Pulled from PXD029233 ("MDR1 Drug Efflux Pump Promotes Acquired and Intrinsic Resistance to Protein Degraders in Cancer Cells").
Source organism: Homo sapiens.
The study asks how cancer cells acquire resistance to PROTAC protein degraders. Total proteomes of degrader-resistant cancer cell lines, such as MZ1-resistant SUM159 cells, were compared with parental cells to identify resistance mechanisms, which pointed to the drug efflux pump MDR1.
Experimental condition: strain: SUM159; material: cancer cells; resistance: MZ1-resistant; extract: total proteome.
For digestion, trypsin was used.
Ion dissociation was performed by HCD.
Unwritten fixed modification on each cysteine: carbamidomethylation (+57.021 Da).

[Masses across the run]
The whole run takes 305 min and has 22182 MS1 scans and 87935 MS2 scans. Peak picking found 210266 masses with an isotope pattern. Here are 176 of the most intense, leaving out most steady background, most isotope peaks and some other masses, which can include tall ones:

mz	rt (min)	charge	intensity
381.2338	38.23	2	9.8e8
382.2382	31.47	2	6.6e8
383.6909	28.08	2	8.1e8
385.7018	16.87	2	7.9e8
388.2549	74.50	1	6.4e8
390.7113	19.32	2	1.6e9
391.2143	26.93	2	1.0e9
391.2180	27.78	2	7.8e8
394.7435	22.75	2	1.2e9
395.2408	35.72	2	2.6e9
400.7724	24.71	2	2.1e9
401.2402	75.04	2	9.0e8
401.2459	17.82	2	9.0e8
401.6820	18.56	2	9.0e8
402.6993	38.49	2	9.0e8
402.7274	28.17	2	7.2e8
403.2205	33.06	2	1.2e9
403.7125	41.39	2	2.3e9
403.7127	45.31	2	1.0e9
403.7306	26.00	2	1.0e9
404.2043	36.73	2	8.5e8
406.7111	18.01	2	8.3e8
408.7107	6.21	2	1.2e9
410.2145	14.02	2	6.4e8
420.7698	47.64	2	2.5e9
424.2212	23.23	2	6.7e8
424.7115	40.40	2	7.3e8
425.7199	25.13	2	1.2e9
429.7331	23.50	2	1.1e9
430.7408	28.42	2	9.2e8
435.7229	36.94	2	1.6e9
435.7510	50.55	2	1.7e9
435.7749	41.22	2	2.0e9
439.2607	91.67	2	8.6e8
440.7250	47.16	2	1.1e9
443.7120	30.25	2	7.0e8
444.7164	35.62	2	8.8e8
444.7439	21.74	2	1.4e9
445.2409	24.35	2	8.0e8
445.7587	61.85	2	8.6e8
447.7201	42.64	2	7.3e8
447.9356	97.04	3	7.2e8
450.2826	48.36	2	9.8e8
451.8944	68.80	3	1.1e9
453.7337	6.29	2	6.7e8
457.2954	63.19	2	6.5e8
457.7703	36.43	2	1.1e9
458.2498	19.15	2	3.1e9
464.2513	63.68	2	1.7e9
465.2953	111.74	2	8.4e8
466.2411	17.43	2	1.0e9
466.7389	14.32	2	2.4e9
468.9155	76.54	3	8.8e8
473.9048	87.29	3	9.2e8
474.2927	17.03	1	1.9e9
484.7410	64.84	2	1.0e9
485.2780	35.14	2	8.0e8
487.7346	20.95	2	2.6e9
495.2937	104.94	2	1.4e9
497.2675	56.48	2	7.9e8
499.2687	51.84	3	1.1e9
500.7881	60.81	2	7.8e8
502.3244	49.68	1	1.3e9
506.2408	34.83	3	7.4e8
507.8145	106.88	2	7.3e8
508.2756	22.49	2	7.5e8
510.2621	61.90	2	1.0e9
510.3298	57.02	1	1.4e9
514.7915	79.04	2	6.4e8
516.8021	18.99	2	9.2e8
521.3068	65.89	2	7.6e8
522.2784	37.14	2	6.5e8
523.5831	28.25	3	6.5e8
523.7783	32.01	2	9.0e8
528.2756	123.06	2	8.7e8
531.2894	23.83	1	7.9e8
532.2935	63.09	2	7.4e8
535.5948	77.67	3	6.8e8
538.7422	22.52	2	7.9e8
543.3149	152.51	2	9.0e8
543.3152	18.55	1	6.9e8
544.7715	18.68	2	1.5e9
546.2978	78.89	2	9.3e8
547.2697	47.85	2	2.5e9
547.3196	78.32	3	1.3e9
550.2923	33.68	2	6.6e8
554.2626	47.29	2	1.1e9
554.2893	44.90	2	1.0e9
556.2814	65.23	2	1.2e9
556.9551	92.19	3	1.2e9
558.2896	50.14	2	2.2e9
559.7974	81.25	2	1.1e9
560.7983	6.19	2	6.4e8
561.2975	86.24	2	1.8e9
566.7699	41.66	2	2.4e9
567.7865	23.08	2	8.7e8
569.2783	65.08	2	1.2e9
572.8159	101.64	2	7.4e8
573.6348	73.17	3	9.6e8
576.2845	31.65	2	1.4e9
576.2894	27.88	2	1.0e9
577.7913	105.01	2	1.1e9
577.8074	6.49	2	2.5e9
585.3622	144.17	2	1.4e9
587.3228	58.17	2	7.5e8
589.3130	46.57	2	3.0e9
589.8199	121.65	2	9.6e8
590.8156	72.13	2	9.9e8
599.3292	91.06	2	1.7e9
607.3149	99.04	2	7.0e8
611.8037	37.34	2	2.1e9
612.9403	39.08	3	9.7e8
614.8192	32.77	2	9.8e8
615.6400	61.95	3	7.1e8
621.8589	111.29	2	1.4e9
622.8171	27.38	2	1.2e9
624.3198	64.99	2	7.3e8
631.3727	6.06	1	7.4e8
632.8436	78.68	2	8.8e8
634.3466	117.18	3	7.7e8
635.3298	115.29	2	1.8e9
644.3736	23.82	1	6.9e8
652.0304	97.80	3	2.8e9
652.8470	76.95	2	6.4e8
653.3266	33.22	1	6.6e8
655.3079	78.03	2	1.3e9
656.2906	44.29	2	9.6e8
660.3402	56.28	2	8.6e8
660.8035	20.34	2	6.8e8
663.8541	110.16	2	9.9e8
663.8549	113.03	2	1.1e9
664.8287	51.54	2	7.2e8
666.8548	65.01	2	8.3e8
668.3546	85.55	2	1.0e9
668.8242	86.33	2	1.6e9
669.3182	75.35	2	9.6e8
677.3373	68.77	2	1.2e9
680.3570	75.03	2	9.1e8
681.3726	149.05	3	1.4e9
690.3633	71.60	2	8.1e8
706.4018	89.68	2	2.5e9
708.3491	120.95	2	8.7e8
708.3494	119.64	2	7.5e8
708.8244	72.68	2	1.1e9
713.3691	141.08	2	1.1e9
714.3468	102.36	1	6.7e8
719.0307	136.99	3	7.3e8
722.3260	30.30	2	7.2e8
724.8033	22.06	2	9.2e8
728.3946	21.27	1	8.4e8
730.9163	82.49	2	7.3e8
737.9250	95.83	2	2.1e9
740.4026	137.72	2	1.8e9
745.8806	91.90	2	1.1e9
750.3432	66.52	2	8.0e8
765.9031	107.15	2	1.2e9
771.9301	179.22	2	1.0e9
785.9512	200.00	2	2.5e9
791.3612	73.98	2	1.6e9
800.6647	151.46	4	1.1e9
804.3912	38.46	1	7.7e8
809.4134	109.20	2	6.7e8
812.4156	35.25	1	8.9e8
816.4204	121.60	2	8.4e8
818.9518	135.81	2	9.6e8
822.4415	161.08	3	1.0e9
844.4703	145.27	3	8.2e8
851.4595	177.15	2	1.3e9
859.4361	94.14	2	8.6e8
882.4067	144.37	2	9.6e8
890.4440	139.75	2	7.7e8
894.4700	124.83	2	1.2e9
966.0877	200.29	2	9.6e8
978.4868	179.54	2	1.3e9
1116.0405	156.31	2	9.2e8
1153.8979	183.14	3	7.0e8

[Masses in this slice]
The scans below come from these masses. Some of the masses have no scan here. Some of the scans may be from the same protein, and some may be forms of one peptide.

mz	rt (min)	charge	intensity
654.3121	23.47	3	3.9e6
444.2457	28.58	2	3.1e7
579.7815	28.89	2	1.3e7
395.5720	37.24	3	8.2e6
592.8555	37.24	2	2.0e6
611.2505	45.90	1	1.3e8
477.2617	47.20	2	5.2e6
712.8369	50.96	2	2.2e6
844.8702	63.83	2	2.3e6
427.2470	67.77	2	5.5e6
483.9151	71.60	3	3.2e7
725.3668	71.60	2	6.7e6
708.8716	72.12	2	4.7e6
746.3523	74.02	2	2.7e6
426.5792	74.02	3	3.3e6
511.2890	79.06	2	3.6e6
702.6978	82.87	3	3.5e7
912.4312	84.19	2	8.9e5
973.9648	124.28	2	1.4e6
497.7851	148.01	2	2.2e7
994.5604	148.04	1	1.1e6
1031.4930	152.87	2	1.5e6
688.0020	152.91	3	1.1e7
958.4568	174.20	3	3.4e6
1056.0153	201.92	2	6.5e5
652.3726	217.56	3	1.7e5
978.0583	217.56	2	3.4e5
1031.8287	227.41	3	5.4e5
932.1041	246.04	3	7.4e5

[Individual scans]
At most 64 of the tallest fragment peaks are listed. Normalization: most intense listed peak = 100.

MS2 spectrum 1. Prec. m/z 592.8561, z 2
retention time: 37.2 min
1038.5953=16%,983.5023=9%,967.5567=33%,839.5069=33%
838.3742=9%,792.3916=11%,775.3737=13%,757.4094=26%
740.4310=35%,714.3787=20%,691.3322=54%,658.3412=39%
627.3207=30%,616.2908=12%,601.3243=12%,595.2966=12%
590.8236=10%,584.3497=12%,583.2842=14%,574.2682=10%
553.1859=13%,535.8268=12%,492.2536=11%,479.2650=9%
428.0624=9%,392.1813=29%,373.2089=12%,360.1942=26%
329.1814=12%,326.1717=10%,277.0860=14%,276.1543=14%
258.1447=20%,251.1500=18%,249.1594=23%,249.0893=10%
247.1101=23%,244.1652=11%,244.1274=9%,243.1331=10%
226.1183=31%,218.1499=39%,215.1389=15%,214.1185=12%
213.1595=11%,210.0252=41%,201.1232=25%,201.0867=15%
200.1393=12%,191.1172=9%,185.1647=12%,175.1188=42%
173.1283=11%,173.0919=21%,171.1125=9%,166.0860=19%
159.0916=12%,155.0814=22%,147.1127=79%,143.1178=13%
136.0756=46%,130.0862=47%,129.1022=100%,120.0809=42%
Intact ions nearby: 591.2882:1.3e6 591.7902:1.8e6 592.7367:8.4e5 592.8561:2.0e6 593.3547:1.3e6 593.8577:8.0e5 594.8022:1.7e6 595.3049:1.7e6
Matched peaks:
y1 147.1127
y2 218.1499
b2 213.1595
b6 740.4310
b8 967.5567
b9 1038.5953
y1-H2O 129.1022
y1-NH3 130.0862
y2-H2O 200.1393
y2-NH3 201.1232
y3-NH3 329.1814
a2 185.1647
Potential peptides:
1) VLRLEEVQAK (confidence 0.99)
From: N-acetylgalactosamine kinase (GALK2, Q01415)

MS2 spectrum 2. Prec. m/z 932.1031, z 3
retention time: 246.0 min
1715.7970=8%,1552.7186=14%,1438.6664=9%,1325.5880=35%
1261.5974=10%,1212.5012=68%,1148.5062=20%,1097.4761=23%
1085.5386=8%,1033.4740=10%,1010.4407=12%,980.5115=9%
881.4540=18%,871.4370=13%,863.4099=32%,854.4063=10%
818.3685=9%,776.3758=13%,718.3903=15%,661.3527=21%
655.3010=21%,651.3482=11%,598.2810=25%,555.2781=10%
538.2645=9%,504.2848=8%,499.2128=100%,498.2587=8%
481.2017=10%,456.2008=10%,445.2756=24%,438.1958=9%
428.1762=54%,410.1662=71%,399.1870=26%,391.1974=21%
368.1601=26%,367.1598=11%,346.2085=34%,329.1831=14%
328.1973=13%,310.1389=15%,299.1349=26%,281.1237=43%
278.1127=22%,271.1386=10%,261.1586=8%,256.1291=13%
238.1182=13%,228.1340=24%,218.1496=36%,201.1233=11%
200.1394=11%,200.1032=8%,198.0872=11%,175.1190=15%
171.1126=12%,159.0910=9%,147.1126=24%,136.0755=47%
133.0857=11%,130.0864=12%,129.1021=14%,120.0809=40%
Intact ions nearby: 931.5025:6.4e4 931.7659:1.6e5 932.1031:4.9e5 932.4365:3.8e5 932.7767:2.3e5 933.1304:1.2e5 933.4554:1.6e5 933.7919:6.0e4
Matched peaks:
y1 175.1190
y11²⁺ 655.3010
b3 228.1340
y9-H2O 1033.4740
a3 200.1394
immonium F 120.0809
immonium Y 136.0755
Potential peptides:
1) GGILFSRCSGTIYAEEEGQETM[+15.9949]KGR at M+2 (confidence 0.30)
2) another sequence or form (confidence 0.70)
From: CMRF35-like molecule 9 (CD300LG, Q6UXG3), if the peptide is right

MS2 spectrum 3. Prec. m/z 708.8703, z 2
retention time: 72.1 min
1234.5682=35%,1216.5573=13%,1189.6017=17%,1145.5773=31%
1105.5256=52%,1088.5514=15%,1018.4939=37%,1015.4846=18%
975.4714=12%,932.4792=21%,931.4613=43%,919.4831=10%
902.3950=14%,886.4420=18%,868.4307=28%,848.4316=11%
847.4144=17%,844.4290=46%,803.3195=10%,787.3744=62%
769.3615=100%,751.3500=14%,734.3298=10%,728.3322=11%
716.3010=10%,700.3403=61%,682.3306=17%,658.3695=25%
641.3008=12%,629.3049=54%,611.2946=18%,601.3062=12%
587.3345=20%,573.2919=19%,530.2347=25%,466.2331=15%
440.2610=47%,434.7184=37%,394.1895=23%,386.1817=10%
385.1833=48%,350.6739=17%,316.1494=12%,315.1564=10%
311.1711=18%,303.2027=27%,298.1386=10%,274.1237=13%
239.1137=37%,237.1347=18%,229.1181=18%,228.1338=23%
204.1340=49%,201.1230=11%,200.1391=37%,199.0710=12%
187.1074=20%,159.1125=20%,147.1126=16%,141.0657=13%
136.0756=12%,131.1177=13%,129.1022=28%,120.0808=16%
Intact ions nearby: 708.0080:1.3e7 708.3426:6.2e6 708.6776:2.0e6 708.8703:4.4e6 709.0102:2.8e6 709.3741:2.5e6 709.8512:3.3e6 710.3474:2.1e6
Matched peaks:
y1 147.1126
y6 734.3298
y7 847.4144
y8 975.4714
y9 1088.5514
y10 1189.6017
b2 228.1338
y1-H2O 129.1022
b3-H2O 311.1711
a2 200.1391
Potential peptides:
1) NLTLQLEQESNK (confidence 0.90)
From: Rho-associated protein kinase 1 (ROCK1, Q13464)
Likely interfering peptide: HTFSGVASVESSSGEAFHVGK/3 at m/z 707.34, with y2 204.1340, b2 239.1137, y3 303.2027, b3 386.1817, y4 440.2610, b5 530.2347, b6 629.3049, y6 658.3695, b7 700.3403, b8 787.3744, y8 844.4290, b9 886.4420, y9 931.4613, b10 1015.4846, y10 1018.4939, y11 1105.5256, y12 1234.5682

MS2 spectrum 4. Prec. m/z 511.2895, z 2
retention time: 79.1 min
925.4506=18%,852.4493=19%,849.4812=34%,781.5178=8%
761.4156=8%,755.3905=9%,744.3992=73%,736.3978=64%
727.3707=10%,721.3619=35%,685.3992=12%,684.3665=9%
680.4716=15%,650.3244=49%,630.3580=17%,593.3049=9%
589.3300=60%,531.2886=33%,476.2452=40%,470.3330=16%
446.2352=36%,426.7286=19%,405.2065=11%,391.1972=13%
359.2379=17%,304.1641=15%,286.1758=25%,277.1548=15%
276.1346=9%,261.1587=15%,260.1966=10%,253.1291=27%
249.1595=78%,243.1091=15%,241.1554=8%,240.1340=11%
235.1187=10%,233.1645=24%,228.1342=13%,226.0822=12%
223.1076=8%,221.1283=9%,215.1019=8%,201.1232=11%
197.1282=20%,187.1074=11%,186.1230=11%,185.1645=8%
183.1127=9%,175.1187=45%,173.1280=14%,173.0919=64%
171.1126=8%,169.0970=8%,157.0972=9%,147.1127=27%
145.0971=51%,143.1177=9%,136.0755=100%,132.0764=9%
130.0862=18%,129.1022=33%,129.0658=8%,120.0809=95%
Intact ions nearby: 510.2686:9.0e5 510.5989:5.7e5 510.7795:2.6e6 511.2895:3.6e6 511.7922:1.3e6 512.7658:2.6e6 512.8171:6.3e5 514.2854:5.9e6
Matched peaks:
y1 175.1187
y2 304.1641
y3 405.2065
y4 476.2452
y5 589.3300
y6 736.3978
y7 849.4812
b2 173.0919
b3 286.1758
a2 145.0971
immonium F 120.0809
Potential peptides:
1) TALFLATER (confidence 0.99)
From: Serine/threonine-protein phosphatase 6 regulatory ankyrin repeat subunit C (ANKRD52, Q8NB46)

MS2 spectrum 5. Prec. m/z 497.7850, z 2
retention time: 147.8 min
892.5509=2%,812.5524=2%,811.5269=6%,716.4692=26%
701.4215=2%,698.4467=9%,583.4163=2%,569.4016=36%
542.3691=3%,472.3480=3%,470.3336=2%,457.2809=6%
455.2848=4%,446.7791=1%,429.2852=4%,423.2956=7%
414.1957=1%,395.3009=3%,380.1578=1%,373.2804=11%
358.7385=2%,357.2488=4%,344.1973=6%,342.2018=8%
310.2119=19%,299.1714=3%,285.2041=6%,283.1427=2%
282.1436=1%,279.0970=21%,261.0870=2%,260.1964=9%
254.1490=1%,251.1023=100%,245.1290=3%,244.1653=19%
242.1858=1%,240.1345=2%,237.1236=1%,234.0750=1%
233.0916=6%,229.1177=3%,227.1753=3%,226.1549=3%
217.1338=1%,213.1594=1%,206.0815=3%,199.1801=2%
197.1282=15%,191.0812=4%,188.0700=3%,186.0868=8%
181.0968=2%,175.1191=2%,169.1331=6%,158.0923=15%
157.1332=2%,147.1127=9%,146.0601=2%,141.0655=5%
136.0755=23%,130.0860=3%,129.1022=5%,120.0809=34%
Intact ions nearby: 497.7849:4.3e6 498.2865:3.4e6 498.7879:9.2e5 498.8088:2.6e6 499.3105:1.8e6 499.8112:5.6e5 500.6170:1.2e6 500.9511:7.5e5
Matched peaks:
y1 147.1127
y2 260.1964
y3 373.2804
y4 472.3480
y5 569.4016
y5²⁺ 285.2041
y6 716.4692
y6²⁺ 358.7385
b2 279.0970
y1-H2O 129.1022
y1-NH3 130.0860
y2-H2O 242.1858
b2-H2O 261.0870
a2 251.1023
int. PV-CO 169.1331
int. PV 197.1282
int. IL-CO 199.1801
int. VI 213.1594
int. FP-CO 217.1338
int. IL 227.1753
int. FP 245.1290
int. PVI 310.2119
int. FPV 344.1973
int. PVIL 423.2956
int. FPVI 457.2809
immonium F 120.0809
immonium Y 136.0755
Potential peptides:
1) DYFPVILK (confidence 0.99)
From: Melanoma-associated antigen C2 (MAGEC2, Q9UBF1)

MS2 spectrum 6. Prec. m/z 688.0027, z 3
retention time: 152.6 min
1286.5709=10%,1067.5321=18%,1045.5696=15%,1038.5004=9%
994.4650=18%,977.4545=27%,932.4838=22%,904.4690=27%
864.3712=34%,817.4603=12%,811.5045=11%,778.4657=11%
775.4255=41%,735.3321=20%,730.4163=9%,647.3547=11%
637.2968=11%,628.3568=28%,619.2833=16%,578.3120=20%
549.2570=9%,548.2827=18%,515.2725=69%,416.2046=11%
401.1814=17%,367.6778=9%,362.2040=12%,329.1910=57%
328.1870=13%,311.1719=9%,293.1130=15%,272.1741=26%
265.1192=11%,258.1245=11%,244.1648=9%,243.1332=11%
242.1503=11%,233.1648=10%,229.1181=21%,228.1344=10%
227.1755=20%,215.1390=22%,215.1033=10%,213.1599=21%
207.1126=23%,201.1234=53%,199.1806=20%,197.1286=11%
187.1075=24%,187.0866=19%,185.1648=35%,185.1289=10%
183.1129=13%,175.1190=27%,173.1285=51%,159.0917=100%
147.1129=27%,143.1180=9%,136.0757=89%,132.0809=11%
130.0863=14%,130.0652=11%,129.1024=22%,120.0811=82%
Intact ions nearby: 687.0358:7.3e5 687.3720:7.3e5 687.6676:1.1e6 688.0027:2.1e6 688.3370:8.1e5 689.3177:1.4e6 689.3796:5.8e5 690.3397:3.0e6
Matched peaks:
y1 175.1190
y2 272.1741
y3 329.1910
y4 515.2725
y5 628.3568
y6 775.4255
y7 904.4690
y8 1067.5321
b2 229.1181
b6 637.2968
b7²⁺ 367.6778
b8²⁺ 416.2046
b9 994.4650
b11 1286.5709
b6-H2O 619.2833
a2 201.1234
int. VP 197.1286
int. YE-CO 265.1192
int. YE 293.1130
immonium F 120.0811
immonium Y 136.0757
immonium W 159.0917
Potential peptides:
1) EVPHSSPPYYEFLWGPR at M+1 (confidence 0.99)
From: Melanoma-associated antigen C2 (MAGEC2, Q9UBF1)

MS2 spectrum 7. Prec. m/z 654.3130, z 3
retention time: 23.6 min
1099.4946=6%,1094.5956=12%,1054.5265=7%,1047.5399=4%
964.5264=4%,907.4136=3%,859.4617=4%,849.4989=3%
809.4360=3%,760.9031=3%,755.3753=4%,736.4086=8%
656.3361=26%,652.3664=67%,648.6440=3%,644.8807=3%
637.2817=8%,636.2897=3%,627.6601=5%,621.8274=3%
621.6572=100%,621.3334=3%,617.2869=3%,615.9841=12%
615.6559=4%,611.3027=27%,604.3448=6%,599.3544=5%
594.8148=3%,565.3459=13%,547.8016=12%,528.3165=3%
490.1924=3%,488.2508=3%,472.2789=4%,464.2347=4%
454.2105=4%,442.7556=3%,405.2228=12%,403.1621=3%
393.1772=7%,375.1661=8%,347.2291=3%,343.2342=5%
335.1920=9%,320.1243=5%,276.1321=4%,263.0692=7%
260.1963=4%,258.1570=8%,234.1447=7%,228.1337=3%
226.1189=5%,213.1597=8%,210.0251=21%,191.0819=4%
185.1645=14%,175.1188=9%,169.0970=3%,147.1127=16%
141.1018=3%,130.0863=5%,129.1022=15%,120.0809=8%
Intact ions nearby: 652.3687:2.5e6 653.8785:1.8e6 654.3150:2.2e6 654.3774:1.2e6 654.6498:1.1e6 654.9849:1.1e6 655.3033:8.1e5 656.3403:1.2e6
Matched peaks: -
Potential peptides: unknown
A peptide near this m/z would explain some peaks: VLSGTIHAGQPVK/2 at m/z 653.88, with y1 147.1127, b2 213.1597, y3 343.2342, y5 528.3165, y6 599.3544, y7 736.4086, y8 849.4989, b10 964.5264, y11 1094.5956

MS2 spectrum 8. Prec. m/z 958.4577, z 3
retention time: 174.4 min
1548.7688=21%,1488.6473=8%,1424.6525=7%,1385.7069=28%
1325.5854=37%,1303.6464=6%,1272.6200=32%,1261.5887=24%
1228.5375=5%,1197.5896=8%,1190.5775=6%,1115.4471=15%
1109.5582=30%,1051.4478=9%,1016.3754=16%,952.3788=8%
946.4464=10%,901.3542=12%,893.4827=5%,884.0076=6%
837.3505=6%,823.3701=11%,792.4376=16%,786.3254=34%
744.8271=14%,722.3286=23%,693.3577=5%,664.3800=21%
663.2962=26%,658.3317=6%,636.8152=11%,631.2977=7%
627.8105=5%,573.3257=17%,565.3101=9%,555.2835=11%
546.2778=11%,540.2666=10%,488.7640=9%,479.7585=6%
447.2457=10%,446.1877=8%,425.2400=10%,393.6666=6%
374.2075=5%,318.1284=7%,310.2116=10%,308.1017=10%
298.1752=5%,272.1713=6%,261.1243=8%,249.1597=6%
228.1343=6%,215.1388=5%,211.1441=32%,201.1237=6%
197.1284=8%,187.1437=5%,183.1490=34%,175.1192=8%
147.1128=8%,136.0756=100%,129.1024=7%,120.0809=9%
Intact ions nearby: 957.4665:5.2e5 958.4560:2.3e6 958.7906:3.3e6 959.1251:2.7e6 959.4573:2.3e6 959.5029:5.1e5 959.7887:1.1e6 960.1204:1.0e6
Matched peaks:
y1 175.1192
y6 786.3254
y6²⁺ 393.6666
y7 901.3542
y8 1016.3754
y9 1115.4471
y10 1228.5375
y11 1325.5854
y11²⁺ 663.2962
y12 1488.6473
y12²⁺ 744.8271
b6 565.3101
b7 664.3800
b8 792.4376
b9 893.4827
b9²⁺ 447.2457
b11 1109.5582
b11²⁺ 555.2835
b12 1272.6200
b12²⁺ 636.8152
b13 1385.7069
b13²⁺ 693.3577
b14 1548.7688
y6-CH4SO 722.3286
y7-CH4SO 837.3505
y8-CH4SO 952.3788
y9-CH4SO 1051.4478
y11-CH4SO 1261.5887
y11-CH4SO²⁺ 631.2977
y12-CH4SO 1424.6525
b10-H2O²⁺ 488.7640
b11-H2O²⁺ 546.2778
b12-H2O²⁺ 627.8105
int. PI-CO 183.1490
int. LS 201.1237
int. PI 211.1441
int. VQ 228.1343
int. YP 261.1243
int. PIV 310.2116
int. TTD 318.1284
int. IYP 374.2075
int. PIVD 425.2400
int. QTTD 446.1877
int. PIVDD 540.2666
immonium Y 136.0756
Potential peptides:
1) HGGLSLVQTTDYIYPIVDDPYM[+15.9949]M[+15.9949]GR (confidence 0.99)
From: Selenide, water dikinase 1 (SEPHS1, P49903)

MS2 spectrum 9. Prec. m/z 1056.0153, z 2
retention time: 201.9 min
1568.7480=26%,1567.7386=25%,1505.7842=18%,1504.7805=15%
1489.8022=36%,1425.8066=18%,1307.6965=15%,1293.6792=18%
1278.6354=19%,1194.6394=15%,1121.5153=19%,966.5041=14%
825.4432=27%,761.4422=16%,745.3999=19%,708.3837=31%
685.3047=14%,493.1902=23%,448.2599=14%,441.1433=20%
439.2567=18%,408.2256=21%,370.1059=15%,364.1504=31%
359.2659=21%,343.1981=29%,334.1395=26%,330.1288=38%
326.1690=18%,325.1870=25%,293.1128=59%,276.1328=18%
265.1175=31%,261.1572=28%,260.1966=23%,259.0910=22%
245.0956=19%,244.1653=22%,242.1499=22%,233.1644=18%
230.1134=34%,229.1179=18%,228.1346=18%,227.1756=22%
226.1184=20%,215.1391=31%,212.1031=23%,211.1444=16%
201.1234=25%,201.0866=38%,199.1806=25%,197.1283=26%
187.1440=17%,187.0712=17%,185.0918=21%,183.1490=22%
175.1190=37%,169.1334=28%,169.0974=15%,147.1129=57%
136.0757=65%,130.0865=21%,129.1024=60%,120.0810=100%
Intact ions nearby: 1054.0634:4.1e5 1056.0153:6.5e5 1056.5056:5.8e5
Matched peaks:
y1 147.1129
y2 260.1966
y3 359.2659
y11 1293.6792
y13 1489.8022
y13²⁺ 745.3999
b2 293.1128
b3 364.1504
b4 493.1902
y1-H2O 129.1024
y1-NH3 130.0865
y13-CH4SO 1425.8066
a2 265.1175
int. EPV 326.1690
int. EAE 330.1288
immonium Y 136.0757
Potential peptides:
1) YEAEEPVTEAEMLM[+15.9949]IVIK (confidence 0.45)
2) YEAEEPVTEAEM[+15.9949]LMIVIK (confidence 0.45)
From: Melanoma-associated antigen C2 (MAGEC2, Q9UBF1)

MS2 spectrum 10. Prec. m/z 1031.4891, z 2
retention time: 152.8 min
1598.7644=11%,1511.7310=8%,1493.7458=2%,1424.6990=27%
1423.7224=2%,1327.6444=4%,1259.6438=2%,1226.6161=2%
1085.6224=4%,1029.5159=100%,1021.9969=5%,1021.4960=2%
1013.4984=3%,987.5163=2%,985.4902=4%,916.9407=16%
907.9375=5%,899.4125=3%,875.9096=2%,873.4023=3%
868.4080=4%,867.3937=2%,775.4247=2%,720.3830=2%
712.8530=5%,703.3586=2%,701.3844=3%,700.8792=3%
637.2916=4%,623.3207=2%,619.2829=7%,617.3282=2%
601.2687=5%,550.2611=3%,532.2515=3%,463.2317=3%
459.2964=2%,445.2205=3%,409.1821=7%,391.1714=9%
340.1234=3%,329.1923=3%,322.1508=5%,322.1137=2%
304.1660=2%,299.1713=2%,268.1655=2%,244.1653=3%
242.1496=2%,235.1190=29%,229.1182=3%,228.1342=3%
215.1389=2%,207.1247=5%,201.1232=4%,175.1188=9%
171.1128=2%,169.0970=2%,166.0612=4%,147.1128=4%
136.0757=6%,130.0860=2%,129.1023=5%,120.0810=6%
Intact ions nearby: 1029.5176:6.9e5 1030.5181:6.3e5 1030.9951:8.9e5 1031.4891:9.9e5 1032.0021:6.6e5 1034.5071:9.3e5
Matched peaks:
y1 175.1188
y3 329.1923
y6 775.4247
y10 1327.6444
y11 1424.6990
y11²⁺ 712.8530
y12 1511.7310
y13 1598.7644
y14²⁺ 868.4080
y15²⁺ 916.9407
b2 229.1182
b4 463.2317
b5 550.2611
b6 637.2916
y15-H2O²⁺ 907.9375
b4-H2O 445.2205
b5-H2O 532.2515
b6-H2O 619.2829
a2 201.1232
precursor-H2O²⁺ 1021.9969
int. PHS 322.1508
int. PHSS 409.1821
immonium F 120.0810
immonium Y 136.0757
Potential peptides:
1) EVPHSSPPYYEFLWGPR at M+1 (confidence 0.90)
From: Melanoma-associated antigen C2 (MAGEC2, Q9UBF1)

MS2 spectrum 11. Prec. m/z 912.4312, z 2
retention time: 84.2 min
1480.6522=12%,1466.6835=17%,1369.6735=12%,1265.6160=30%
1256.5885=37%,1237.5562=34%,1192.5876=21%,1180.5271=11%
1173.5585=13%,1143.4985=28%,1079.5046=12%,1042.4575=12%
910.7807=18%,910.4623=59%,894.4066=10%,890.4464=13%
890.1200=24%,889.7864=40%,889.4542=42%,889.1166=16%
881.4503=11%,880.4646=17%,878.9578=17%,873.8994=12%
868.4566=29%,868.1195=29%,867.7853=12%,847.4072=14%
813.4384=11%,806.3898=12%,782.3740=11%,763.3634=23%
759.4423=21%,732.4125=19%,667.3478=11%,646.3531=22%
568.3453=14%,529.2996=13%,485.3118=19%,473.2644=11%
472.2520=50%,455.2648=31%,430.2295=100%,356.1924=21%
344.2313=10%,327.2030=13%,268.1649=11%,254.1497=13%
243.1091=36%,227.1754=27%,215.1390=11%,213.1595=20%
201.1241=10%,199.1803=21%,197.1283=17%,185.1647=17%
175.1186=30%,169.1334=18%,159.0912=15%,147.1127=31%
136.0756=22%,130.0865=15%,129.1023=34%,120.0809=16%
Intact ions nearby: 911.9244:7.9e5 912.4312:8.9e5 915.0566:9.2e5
Matched peaks:
y1 147.1127
y4 430.2295
y5 529.2996
y7 763.3634
y11 1180.5271
y12 1237.5562
y14 1480.6522
b2 215.1390
y1-H2O 129.1023
y1-NH3 130.0865
y12-CH4SO 1173.5585
b2-H2O 197.1283
b3-H2O 254.1497
int. VPA 268.1649
immonium W 159.0912
Potential peptides:
1) LTGAGWGGCTVSM[+15.9949]VPADK at M+1 (confidence 0.90)
From: N-acetylgalactosamine kinase (GALK2, Q01415)

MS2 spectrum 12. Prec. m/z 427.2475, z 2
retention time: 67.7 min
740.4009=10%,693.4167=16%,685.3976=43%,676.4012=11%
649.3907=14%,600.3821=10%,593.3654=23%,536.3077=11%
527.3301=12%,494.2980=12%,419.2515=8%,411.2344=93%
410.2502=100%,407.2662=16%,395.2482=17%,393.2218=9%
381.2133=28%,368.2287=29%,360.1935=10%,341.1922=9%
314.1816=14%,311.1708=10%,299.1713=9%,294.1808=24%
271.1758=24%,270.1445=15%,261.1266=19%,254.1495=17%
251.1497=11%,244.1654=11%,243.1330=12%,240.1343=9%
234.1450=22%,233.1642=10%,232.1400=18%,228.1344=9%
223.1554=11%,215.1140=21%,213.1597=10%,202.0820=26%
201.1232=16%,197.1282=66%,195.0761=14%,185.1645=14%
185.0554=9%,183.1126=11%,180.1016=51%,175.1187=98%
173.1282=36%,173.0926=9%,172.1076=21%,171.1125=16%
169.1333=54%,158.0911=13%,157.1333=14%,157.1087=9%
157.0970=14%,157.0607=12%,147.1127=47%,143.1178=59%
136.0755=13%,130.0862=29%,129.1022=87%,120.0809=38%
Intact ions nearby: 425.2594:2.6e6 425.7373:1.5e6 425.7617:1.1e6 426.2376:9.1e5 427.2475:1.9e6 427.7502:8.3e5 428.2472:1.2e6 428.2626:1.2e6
Matched peaks:
y1 147.1127
y2 234.1450
y3 381.2133
y4 494.2980
y5 593.3654
y6 740.4009
b2 261.1266
b3 360.1935
y1-H2O 129.1022
y1-NH3 130.0862
y6-CH4SO 676.4012
b2-CH4SO 197.1282
precursor-CH4SO²⁺ 395.2482
immonium F 120.0809
Potential peptides:
1) LM[+15.9949]VIFSK (confidence 0.99)
From: 45 kDa calcium-binding protein (SDF4, Q9BRK5)

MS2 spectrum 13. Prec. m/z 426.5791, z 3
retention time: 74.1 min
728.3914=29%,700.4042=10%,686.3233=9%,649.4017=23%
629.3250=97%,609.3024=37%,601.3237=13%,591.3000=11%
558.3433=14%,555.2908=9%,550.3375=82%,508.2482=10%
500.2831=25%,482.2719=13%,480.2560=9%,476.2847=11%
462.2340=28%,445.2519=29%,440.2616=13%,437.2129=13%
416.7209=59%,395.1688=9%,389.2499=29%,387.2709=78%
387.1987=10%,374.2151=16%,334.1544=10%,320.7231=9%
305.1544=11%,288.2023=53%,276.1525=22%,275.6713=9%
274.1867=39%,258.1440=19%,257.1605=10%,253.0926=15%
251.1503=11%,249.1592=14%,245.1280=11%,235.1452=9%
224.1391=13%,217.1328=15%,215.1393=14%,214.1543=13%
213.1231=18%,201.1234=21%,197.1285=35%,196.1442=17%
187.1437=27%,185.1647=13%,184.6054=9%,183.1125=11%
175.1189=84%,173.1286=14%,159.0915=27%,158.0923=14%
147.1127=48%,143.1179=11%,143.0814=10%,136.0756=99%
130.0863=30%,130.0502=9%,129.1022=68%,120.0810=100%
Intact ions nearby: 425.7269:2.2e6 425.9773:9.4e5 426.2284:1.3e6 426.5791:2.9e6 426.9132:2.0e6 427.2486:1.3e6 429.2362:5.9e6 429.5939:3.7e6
Matched peaks:
y1 175.1189
y2 274.1867
y3 387.2709
y4 550.3375
y4²⁺ 275.6713
y5 649.4017
b3 387.1987
b4 500.2831
b5 629.3250
b6 728.3914
y1-NH3 158.0923
y2-NH3 257.1605
b4-H2O 482.2719
immonium Y 136.0756
Potential peptides:
1) ERTLEVYLVR (confidence 0.99)
From: Ubiquitin carboxyl-terminal hydrolase 15 (USP15, Q9Y4E8)

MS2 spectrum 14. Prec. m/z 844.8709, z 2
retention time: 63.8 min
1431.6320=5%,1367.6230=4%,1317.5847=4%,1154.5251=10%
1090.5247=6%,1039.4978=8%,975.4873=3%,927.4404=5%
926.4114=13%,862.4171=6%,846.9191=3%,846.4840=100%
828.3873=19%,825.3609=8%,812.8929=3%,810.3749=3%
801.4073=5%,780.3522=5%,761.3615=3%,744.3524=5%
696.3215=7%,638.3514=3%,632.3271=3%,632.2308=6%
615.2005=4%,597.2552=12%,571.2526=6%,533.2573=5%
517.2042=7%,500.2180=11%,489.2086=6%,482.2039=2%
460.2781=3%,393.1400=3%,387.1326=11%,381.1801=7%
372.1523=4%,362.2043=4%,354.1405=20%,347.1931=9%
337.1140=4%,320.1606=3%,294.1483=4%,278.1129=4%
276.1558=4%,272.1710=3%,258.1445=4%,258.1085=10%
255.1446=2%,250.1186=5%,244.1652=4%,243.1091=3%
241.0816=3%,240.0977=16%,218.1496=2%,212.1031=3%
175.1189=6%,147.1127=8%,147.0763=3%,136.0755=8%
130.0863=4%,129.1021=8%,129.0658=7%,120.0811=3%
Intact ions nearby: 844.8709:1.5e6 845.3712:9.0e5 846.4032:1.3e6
Matched peaks:
y1 147.1127
y2 294.1483
y3 381.1801
y5 597.2552
y6 696.3215
y7 825.3609
y8 926.4114
y9 1039.4978
y10 1154.5251
y11 1317.5847
y12 1431.6320
y13²⁺ 780.3522
b2 258.1085
b3 372.1523
y1-H2O 129.1021
y1-NH3 130.0863
y5-CH4SO 533.2573
y6-CH4SO 632.3271
y8-CH4SO 862.4171
y10-CH4SO 1090.5247
b2-H2O 240.0977
b2-NH3 241.0816
b3-H2O 354.1405
b4-H2O 517.2042
b5-H2O 632.2308
int. NYD 393.1400
immonium Y 136.0755
Potential peptides:
1) EQNYDLTEVSESM[+15.9949]K (confidence 0.99)
From: Protein ecdysoneless homolog (ECD, O95905)

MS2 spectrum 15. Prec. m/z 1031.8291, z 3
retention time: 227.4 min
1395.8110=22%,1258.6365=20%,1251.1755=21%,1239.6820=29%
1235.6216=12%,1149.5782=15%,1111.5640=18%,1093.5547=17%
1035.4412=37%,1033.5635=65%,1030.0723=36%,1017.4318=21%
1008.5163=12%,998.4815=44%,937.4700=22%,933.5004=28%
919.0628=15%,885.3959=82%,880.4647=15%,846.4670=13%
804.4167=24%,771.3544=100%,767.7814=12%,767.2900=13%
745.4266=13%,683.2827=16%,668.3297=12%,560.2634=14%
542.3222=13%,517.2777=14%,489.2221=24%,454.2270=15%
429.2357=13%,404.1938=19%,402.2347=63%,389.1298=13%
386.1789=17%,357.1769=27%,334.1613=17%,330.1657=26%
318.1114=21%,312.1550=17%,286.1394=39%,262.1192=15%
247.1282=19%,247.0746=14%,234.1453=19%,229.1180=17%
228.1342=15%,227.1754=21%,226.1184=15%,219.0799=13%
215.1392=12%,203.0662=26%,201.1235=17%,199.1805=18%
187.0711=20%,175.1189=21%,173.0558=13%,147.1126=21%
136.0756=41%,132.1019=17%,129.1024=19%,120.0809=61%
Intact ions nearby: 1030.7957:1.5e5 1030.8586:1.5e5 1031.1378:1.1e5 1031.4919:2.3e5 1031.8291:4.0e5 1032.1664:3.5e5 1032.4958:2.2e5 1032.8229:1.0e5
Matched peaks:
y1 175.1189
y4 489.2221
y5 560.2634
y7 771.3544
y7²⁺ 386.1789
y8 885.3959
y9 998.4815
y10 1111.5640
y11 1258.6365
b2 229.1180
b3 330.1657
b5 542.3222
b7 804.4167
b3-H2O 312.1550
a2 201.1235
int. AGP 226.1184
int. DTLV 429.2357
immonium F 120.0809
Potential peptides:
1) LDTLVDFPINDLDM[+15.9949]SEFLINPNAGPCR at M+1 (confidence 0.70)
2) LDTLVDFPIN[+0.9840]DLDM[+15.9949]SEFLINPNAGPCR (confidence 0.15)
From: Ubiquitin carboxyl-terminal hydrolase 15 (USP15, Q9Y4E8)

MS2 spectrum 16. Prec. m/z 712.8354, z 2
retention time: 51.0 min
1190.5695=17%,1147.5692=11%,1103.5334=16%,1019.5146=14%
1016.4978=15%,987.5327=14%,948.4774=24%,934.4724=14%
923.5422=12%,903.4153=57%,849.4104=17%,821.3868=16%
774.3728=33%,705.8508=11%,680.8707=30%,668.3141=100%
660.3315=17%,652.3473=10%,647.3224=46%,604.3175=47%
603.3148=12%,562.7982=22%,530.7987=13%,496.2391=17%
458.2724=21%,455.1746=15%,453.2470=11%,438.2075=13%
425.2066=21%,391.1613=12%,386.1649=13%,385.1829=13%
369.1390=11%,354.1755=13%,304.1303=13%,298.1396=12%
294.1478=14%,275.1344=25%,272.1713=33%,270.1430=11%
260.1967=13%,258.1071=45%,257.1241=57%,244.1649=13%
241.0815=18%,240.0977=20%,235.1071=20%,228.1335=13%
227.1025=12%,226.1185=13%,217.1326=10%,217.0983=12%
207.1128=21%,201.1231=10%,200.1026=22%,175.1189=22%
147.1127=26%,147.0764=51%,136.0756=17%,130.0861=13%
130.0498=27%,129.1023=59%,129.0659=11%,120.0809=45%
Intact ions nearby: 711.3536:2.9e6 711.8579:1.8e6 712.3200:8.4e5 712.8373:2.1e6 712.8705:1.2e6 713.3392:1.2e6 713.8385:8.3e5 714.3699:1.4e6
Matched peaks:
y1 175.1189
y4 458.2724
y6 660.3315
y7 774.3728
y8 903.4153
y9 1016.4978
y10 1103.5334
y11 1190.5695
b2 235.1071
b2-H2O 217.0983
b3-H2O 304.1303
b4-H2O 391.1613
a2 207.1128
a3 294.1478
immonium F 120.0809
Potential peptides:
1) FSSSIENSDSPVR (confidence 0.99)
From: Supervillin (SVIL, O95425)

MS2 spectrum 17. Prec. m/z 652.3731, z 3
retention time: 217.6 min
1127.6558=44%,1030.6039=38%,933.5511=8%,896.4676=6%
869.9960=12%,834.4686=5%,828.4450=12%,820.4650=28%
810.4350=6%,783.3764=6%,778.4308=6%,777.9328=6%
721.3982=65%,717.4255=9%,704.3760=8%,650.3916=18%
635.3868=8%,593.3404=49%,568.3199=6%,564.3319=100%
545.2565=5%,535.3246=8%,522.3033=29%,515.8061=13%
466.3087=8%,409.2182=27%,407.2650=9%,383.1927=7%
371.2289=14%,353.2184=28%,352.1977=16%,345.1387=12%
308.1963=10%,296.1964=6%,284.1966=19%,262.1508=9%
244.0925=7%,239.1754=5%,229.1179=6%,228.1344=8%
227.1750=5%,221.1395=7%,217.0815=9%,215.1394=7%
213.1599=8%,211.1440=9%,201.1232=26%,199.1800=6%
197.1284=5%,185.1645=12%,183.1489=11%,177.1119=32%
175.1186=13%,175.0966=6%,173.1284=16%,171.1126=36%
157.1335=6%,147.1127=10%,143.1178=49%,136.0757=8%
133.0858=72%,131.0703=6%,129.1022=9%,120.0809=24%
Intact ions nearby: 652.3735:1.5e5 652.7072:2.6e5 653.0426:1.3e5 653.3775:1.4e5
Matched peaks:
y1 175.1186
y2 262.1508
y3 409.2182
y4 522.3033
y5 593.3404
y6 721.3982
y7 820.4650
y8 933.5511
y9 1030.6039
y9²⁺ 515.8061
y10 1127.6558
y10²⁺ 564.3319
b2 171.1126
b3 284.1966
b4 371.2289
b8 828.4450
y6-NH3 704.3760
y6-H2O²⁺ 352.1977
b4-H2O 353.2184
b8-H2O 810.4350
a2 143.1178
int. LS-CO 173.1284
int. PL-CO 183.1489
int. LV-CO 185.1645
int. IT-H2O 197.1284
int. IL-CO 199.1800
int. LS 201.1232
int. PL 211.1440
int. LV 213.1599
int. IT 215.1394
int. TD 217.0815
int. IL 227.1750
int. VQ 228.1344
int. DQ 244.0925
int. PPL 308.1963
int. TDQ 345.1387
int. PPLV 407.2650
int. PPLVQ 535.3246
immonium F 120.0809
Potential peptides:
1) GILSITDQPPLVQAIFSR (confidence 0.99)
From: Serine/threonine-protein phosphatase 6 regulatory ankyrin repeat subunit C (ANKRD52, Q8NB46)

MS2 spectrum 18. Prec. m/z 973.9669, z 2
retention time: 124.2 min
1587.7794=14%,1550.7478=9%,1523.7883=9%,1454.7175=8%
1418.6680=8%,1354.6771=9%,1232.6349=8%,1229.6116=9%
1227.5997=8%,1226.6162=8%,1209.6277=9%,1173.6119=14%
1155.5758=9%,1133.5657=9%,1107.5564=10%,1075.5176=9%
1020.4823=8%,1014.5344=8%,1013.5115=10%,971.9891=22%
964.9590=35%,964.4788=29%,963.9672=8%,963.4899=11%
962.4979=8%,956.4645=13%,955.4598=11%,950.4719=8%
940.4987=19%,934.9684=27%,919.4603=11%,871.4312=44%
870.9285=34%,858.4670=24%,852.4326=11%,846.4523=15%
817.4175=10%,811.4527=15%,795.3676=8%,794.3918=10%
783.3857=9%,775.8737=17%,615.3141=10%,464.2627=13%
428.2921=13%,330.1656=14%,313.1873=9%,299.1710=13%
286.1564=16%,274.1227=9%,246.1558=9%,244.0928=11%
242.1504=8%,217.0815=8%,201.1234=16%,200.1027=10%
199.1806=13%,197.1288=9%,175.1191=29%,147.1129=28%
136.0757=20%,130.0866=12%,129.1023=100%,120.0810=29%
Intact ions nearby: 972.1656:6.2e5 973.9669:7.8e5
Matched peaks:
y1 147.1129
y7 858.4670
y10 1209.6277
y13 1454.7175
b2 244.0928
y1-H2O 129.1023
y1-NH3 130.0866
precursor-NH3²⁺ 964.9590
immonium F 120.0810
Potential peptides:
1) QDTFSGTGFFPLDRETK at M+1 (confidence 0.65)
2) another sequence or form (confidence 0.35)
From: Ubiquitin carboxyl-terminal hydrolase 15 (USP15, Q9Y4E8), if the peptide is right

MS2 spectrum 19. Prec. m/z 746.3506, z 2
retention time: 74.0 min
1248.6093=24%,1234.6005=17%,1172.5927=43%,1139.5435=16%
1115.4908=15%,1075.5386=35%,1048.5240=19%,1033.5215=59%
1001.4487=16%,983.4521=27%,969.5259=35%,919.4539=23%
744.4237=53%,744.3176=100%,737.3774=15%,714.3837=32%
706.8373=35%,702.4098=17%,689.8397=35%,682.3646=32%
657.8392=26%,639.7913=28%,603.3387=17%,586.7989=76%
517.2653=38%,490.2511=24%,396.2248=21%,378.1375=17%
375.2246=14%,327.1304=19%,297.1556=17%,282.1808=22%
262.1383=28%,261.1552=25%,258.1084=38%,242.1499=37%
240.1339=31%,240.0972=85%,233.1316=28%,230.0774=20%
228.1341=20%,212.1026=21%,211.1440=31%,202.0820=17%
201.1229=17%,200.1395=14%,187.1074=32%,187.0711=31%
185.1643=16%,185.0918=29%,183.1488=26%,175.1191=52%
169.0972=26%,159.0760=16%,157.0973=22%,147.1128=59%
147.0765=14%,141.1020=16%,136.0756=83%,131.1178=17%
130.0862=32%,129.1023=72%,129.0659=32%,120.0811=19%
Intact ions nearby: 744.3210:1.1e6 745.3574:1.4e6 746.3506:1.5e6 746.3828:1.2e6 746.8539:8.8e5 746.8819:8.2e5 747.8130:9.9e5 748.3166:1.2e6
Matched peaks:
y1 147.1128
y2 262.1383
y3 375.2246
y4 490.2511
y5 603.3387
y6 702.4098
y9 1033.5215
y9²⁺ 517.2653
y11 1234.6005
b2 258.1084
y1-H2O 129.1023
y1-NH3 130.0862
y8-NH3 919.4539
y9-CH4SO 969.5259
b2-H2O 240.0972
b3-H2O 327.1304
Potential peptides:
1) EQSNPSM[+15.9949]VLDIDK (confidence 0.99)
From: Rho-associated protein kinase 1 (ROCK1, Q13464)

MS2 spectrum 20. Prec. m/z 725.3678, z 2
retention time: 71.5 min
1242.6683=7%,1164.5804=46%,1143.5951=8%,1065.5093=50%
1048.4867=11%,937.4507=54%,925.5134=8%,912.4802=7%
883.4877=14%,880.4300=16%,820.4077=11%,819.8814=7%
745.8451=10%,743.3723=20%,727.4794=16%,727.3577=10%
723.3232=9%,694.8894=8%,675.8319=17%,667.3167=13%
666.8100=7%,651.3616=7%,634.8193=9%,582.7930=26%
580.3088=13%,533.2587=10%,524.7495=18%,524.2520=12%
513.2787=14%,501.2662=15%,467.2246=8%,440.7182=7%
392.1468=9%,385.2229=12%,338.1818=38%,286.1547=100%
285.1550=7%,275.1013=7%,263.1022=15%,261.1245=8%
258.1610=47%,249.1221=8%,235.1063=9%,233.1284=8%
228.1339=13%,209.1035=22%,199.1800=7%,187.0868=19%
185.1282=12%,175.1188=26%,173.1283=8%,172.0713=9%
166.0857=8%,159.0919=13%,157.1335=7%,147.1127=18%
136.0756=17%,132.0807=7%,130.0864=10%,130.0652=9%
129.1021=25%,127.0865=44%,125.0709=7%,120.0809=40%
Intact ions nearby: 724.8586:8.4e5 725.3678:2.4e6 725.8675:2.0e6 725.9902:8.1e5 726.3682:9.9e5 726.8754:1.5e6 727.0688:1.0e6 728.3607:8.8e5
Matched peaks:
y1 175.1188
y2 338.1818
y3 467.2246
y4 580.3088
y5 743.3723
y6 880.4300
y6²⁺ 440.7182
y7 937.4507
y8 1065.5093
y8²⁺ 533.2587
y9 1164.5804
y9²⁺ 582.7930
y10²⁺ 675.8319
b2 286.1547
b3 385.2229
b4 513.2787
y8-NH3 1048.4867
y8-H2O²⁺ 524.2520
y8-NH3²⁺ 524.7495
y10-NH3²⁺ 667.3167
a2 258.1610
int. VQ 228.1339
int. VQG 285.1550
immonium Y 136.0756
immonium W 159.0919
Potential peptides:
1) VWVQGHYLEYR (confidence 0.99)
From: Melanoma-associated antigen C2 (MAGEC2, Q9UBF1)

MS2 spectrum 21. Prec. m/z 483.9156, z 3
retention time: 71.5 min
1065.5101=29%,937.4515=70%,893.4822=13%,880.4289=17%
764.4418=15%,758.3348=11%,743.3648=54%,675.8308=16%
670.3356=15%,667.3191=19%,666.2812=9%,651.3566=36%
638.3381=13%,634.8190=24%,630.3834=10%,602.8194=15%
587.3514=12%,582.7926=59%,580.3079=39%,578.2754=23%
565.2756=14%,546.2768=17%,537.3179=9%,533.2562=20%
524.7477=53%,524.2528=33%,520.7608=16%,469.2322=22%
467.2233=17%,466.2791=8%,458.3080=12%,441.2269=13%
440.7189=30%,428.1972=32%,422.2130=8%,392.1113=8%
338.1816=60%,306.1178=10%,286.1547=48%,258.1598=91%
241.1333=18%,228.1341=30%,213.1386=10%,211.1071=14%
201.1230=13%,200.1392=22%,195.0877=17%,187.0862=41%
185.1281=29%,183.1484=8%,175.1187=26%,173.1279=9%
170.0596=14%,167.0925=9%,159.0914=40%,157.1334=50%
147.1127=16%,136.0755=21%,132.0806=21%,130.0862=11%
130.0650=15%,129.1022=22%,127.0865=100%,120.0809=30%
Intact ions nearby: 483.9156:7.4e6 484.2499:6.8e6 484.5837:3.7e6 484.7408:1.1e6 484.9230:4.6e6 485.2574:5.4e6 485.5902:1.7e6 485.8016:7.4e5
Same neutral mass as scan 20, in a different charge state and at about the same time. The peaks in common include scan 20's y5, y6, y6²⁺, y7, y8, y8²⁺, y9²⁺ and y10²⁺.
Matched peaks:
y1 175.1187
y2 338.1816
y3 467.2233
y4 580.3079
y5 743.3648
y6 880.4289
y6²⁺ 440.7189
y7 937.4515
y7²⁺ 469.2322
y8 1065.5101
y8²⁺ 533.2562
y9²⁺ 582.7926
y10²⁺ 675.8308
b2 286.1547
y8-H2O²⁺ 524.2528
y8-NH3²⁺ 524.7477
y10-NH3²⁺ 667.3191
a2 258.1598
int. GH-CO 167.0925
int. GH 195.0877
int. VQ-CO 200.1392
int. VQ 228.1341
int. VQGH 422.2130
immonium Y 136.0755
immonium W 159.0914
Potential peptides:
1) VWVQGHYLEYR (confidence 0.99)
From: Melanoma-associated antigen C2 (MAGEC2, Q9UBF1)

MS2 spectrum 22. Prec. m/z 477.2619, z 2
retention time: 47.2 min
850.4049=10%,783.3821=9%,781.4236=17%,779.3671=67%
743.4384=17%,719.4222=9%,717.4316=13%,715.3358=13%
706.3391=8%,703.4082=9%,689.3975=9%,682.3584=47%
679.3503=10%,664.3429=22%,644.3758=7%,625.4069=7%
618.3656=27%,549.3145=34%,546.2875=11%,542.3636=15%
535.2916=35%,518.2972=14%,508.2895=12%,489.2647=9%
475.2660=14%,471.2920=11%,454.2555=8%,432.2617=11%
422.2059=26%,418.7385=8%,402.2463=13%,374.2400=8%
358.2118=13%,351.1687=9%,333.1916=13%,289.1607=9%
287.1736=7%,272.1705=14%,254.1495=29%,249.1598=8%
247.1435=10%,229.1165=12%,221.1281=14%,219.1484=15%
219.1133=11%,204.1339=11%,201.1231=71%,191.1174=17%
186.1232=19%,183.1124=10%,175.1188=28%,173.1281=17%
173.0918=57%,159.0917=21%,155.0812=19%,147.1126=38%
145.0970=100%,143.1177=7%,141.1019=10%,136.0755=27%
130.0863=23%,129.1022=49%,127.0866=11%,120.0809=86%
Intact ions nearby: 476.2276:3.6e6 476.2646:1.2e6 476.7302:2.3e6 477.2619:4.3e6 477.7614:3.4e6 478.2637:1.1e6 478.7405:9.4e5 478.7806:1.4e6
Matched peaks:
y1 147.1126
y2 204.1339
y3 351.1687
y4 422.2059
y5 535.2916
y6 682.3584
y7 781.4236
b2 173.0918
y1-H2O 129.1022
y1-NH3 130.0863
y2-H2O 186.1232
y3-CH4SO 287.1736
y5-CH4SO 471.2920
y7-CH4SO 717.4316
b2-H2O 155.0812
b3-H2O 254.1495
a2 145.0970
immonium F 120.0809
Potential peptides:
1) ATVFLAM[+15.9949]GK (confidence 0.99)
From: DnaJ homolog subfamily C member 3 (DNAJC3, Q13217)

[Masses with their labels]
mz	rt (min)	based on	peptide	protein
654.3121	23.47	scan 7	no label	-
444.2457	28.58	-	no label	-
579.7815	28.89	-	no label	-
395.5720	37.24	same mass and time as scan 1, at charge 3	VLRLEEVQAK	GALK2
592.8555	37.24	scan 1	VLRLEEVQAK	GALK2
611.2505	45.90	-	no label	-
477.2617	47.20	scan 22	ATVFLAM[+15.9949]GK	DNAJC3
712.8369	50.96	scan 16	FSSSIENSDSPVR	SVIL
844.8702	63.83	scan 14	EQNYDLTEVSESM[+15.9949]K	ECD
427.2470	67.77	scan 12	LM[+15.9949]VIFSK	SDF4
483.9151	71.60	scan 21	VWVQGHYLEYR	MAGEC2
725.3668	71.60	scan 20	VWVQGHYLEYR	MAGEC2
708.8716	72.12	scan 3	NLTLQLEQESNK	ROCK1
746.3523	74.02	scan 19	EQSNPSM[+15.9949]VLDIDK	ROCK1
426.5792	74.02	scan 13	ERTLEVYLVR	USP15
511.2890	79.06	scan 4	TALFLATER	ANKRD52
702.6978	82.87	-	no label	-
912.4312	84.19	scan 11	LTGAGWGGCTVSM[+15.9949]VPADK at M+1	GALK2
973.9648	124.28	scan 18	QDTFSGTGFFPLDRETK at M+1 (uncertain)	USP15, if the peptide is right
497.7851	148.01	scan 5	DYFPVILK	MAGEC2
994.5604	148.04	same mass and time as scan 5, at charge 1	DYFPVILK	MAGEC2
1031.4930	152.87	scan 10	EVPHSSPPYYEFLWGPR at M+1	MAGEC2
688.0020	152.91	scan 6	EVPHSSPPYYEFLWGPR at M+1	MAGEC2
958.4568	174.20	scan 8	HGGLSLVQTTDYIYPIVDDPYM[+15.9949]M[+15.9949]GR	SEPHS1
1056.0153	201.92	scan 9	YEAEEPVTEAEMLM[+15.9949]IVIK (site uncertain)	MAGEC2
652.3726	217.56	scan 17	GILSITDQPPLVQAIFSR	ANKRD52
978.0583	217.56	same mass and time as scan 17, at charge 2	GILSITDQPPLVQAIFSR	ANKRD52
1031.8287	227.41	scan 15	LDTLVDFPINDLDM[+15.9949]SEFLINPNAGPCR at M+1 (uncertain)	USP15
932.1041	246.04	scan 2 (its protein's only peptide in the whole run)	GGILFSRCSGTIYAEEEGQETM[+15.9949]KGR at M+2 (only a guess)	CD300LG, if the peptide is right (rests on one peptide)

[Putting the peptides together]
- Scans 1 and 11: 2 peptides of N-acetylgalactosamine kinase (GALK2, Q01415). These scans cover residues 265-274 and 399-416 of its 458 residues.
- Scans 3 and 19: 2 peptides of Rho-associated protein kinase 1 (ROCK1, Q13464). These scans cover residues 771-782 and 1160-1172 of its 1354 residues.
- Scans 4 and 17: 2 peptides of Serine/threonine-protein phosphatase 6 regulatory ankyrin repeat subunit C (ANKRD52, Q8NB46). These scans cover residues 2-19 and 620-628 of its 1076 residues.
- Scans 5, 6, 9, 10, 20 and 21: 4 peptides of Melanoma-associated antigen C2 (MAGEC2, Q9UBF1). These scans cover residues 156-173, 176-183 and 277-304 of its 373 residues.
- Scans 13 and 15: 2 peptides of Ubiquitin carboxyl-terminal hydrolase 15 (USP15, Q9Y4E8). These scans cover residues 473-482 and 848-874 of its 981 residues. Scan 18 may belong here too.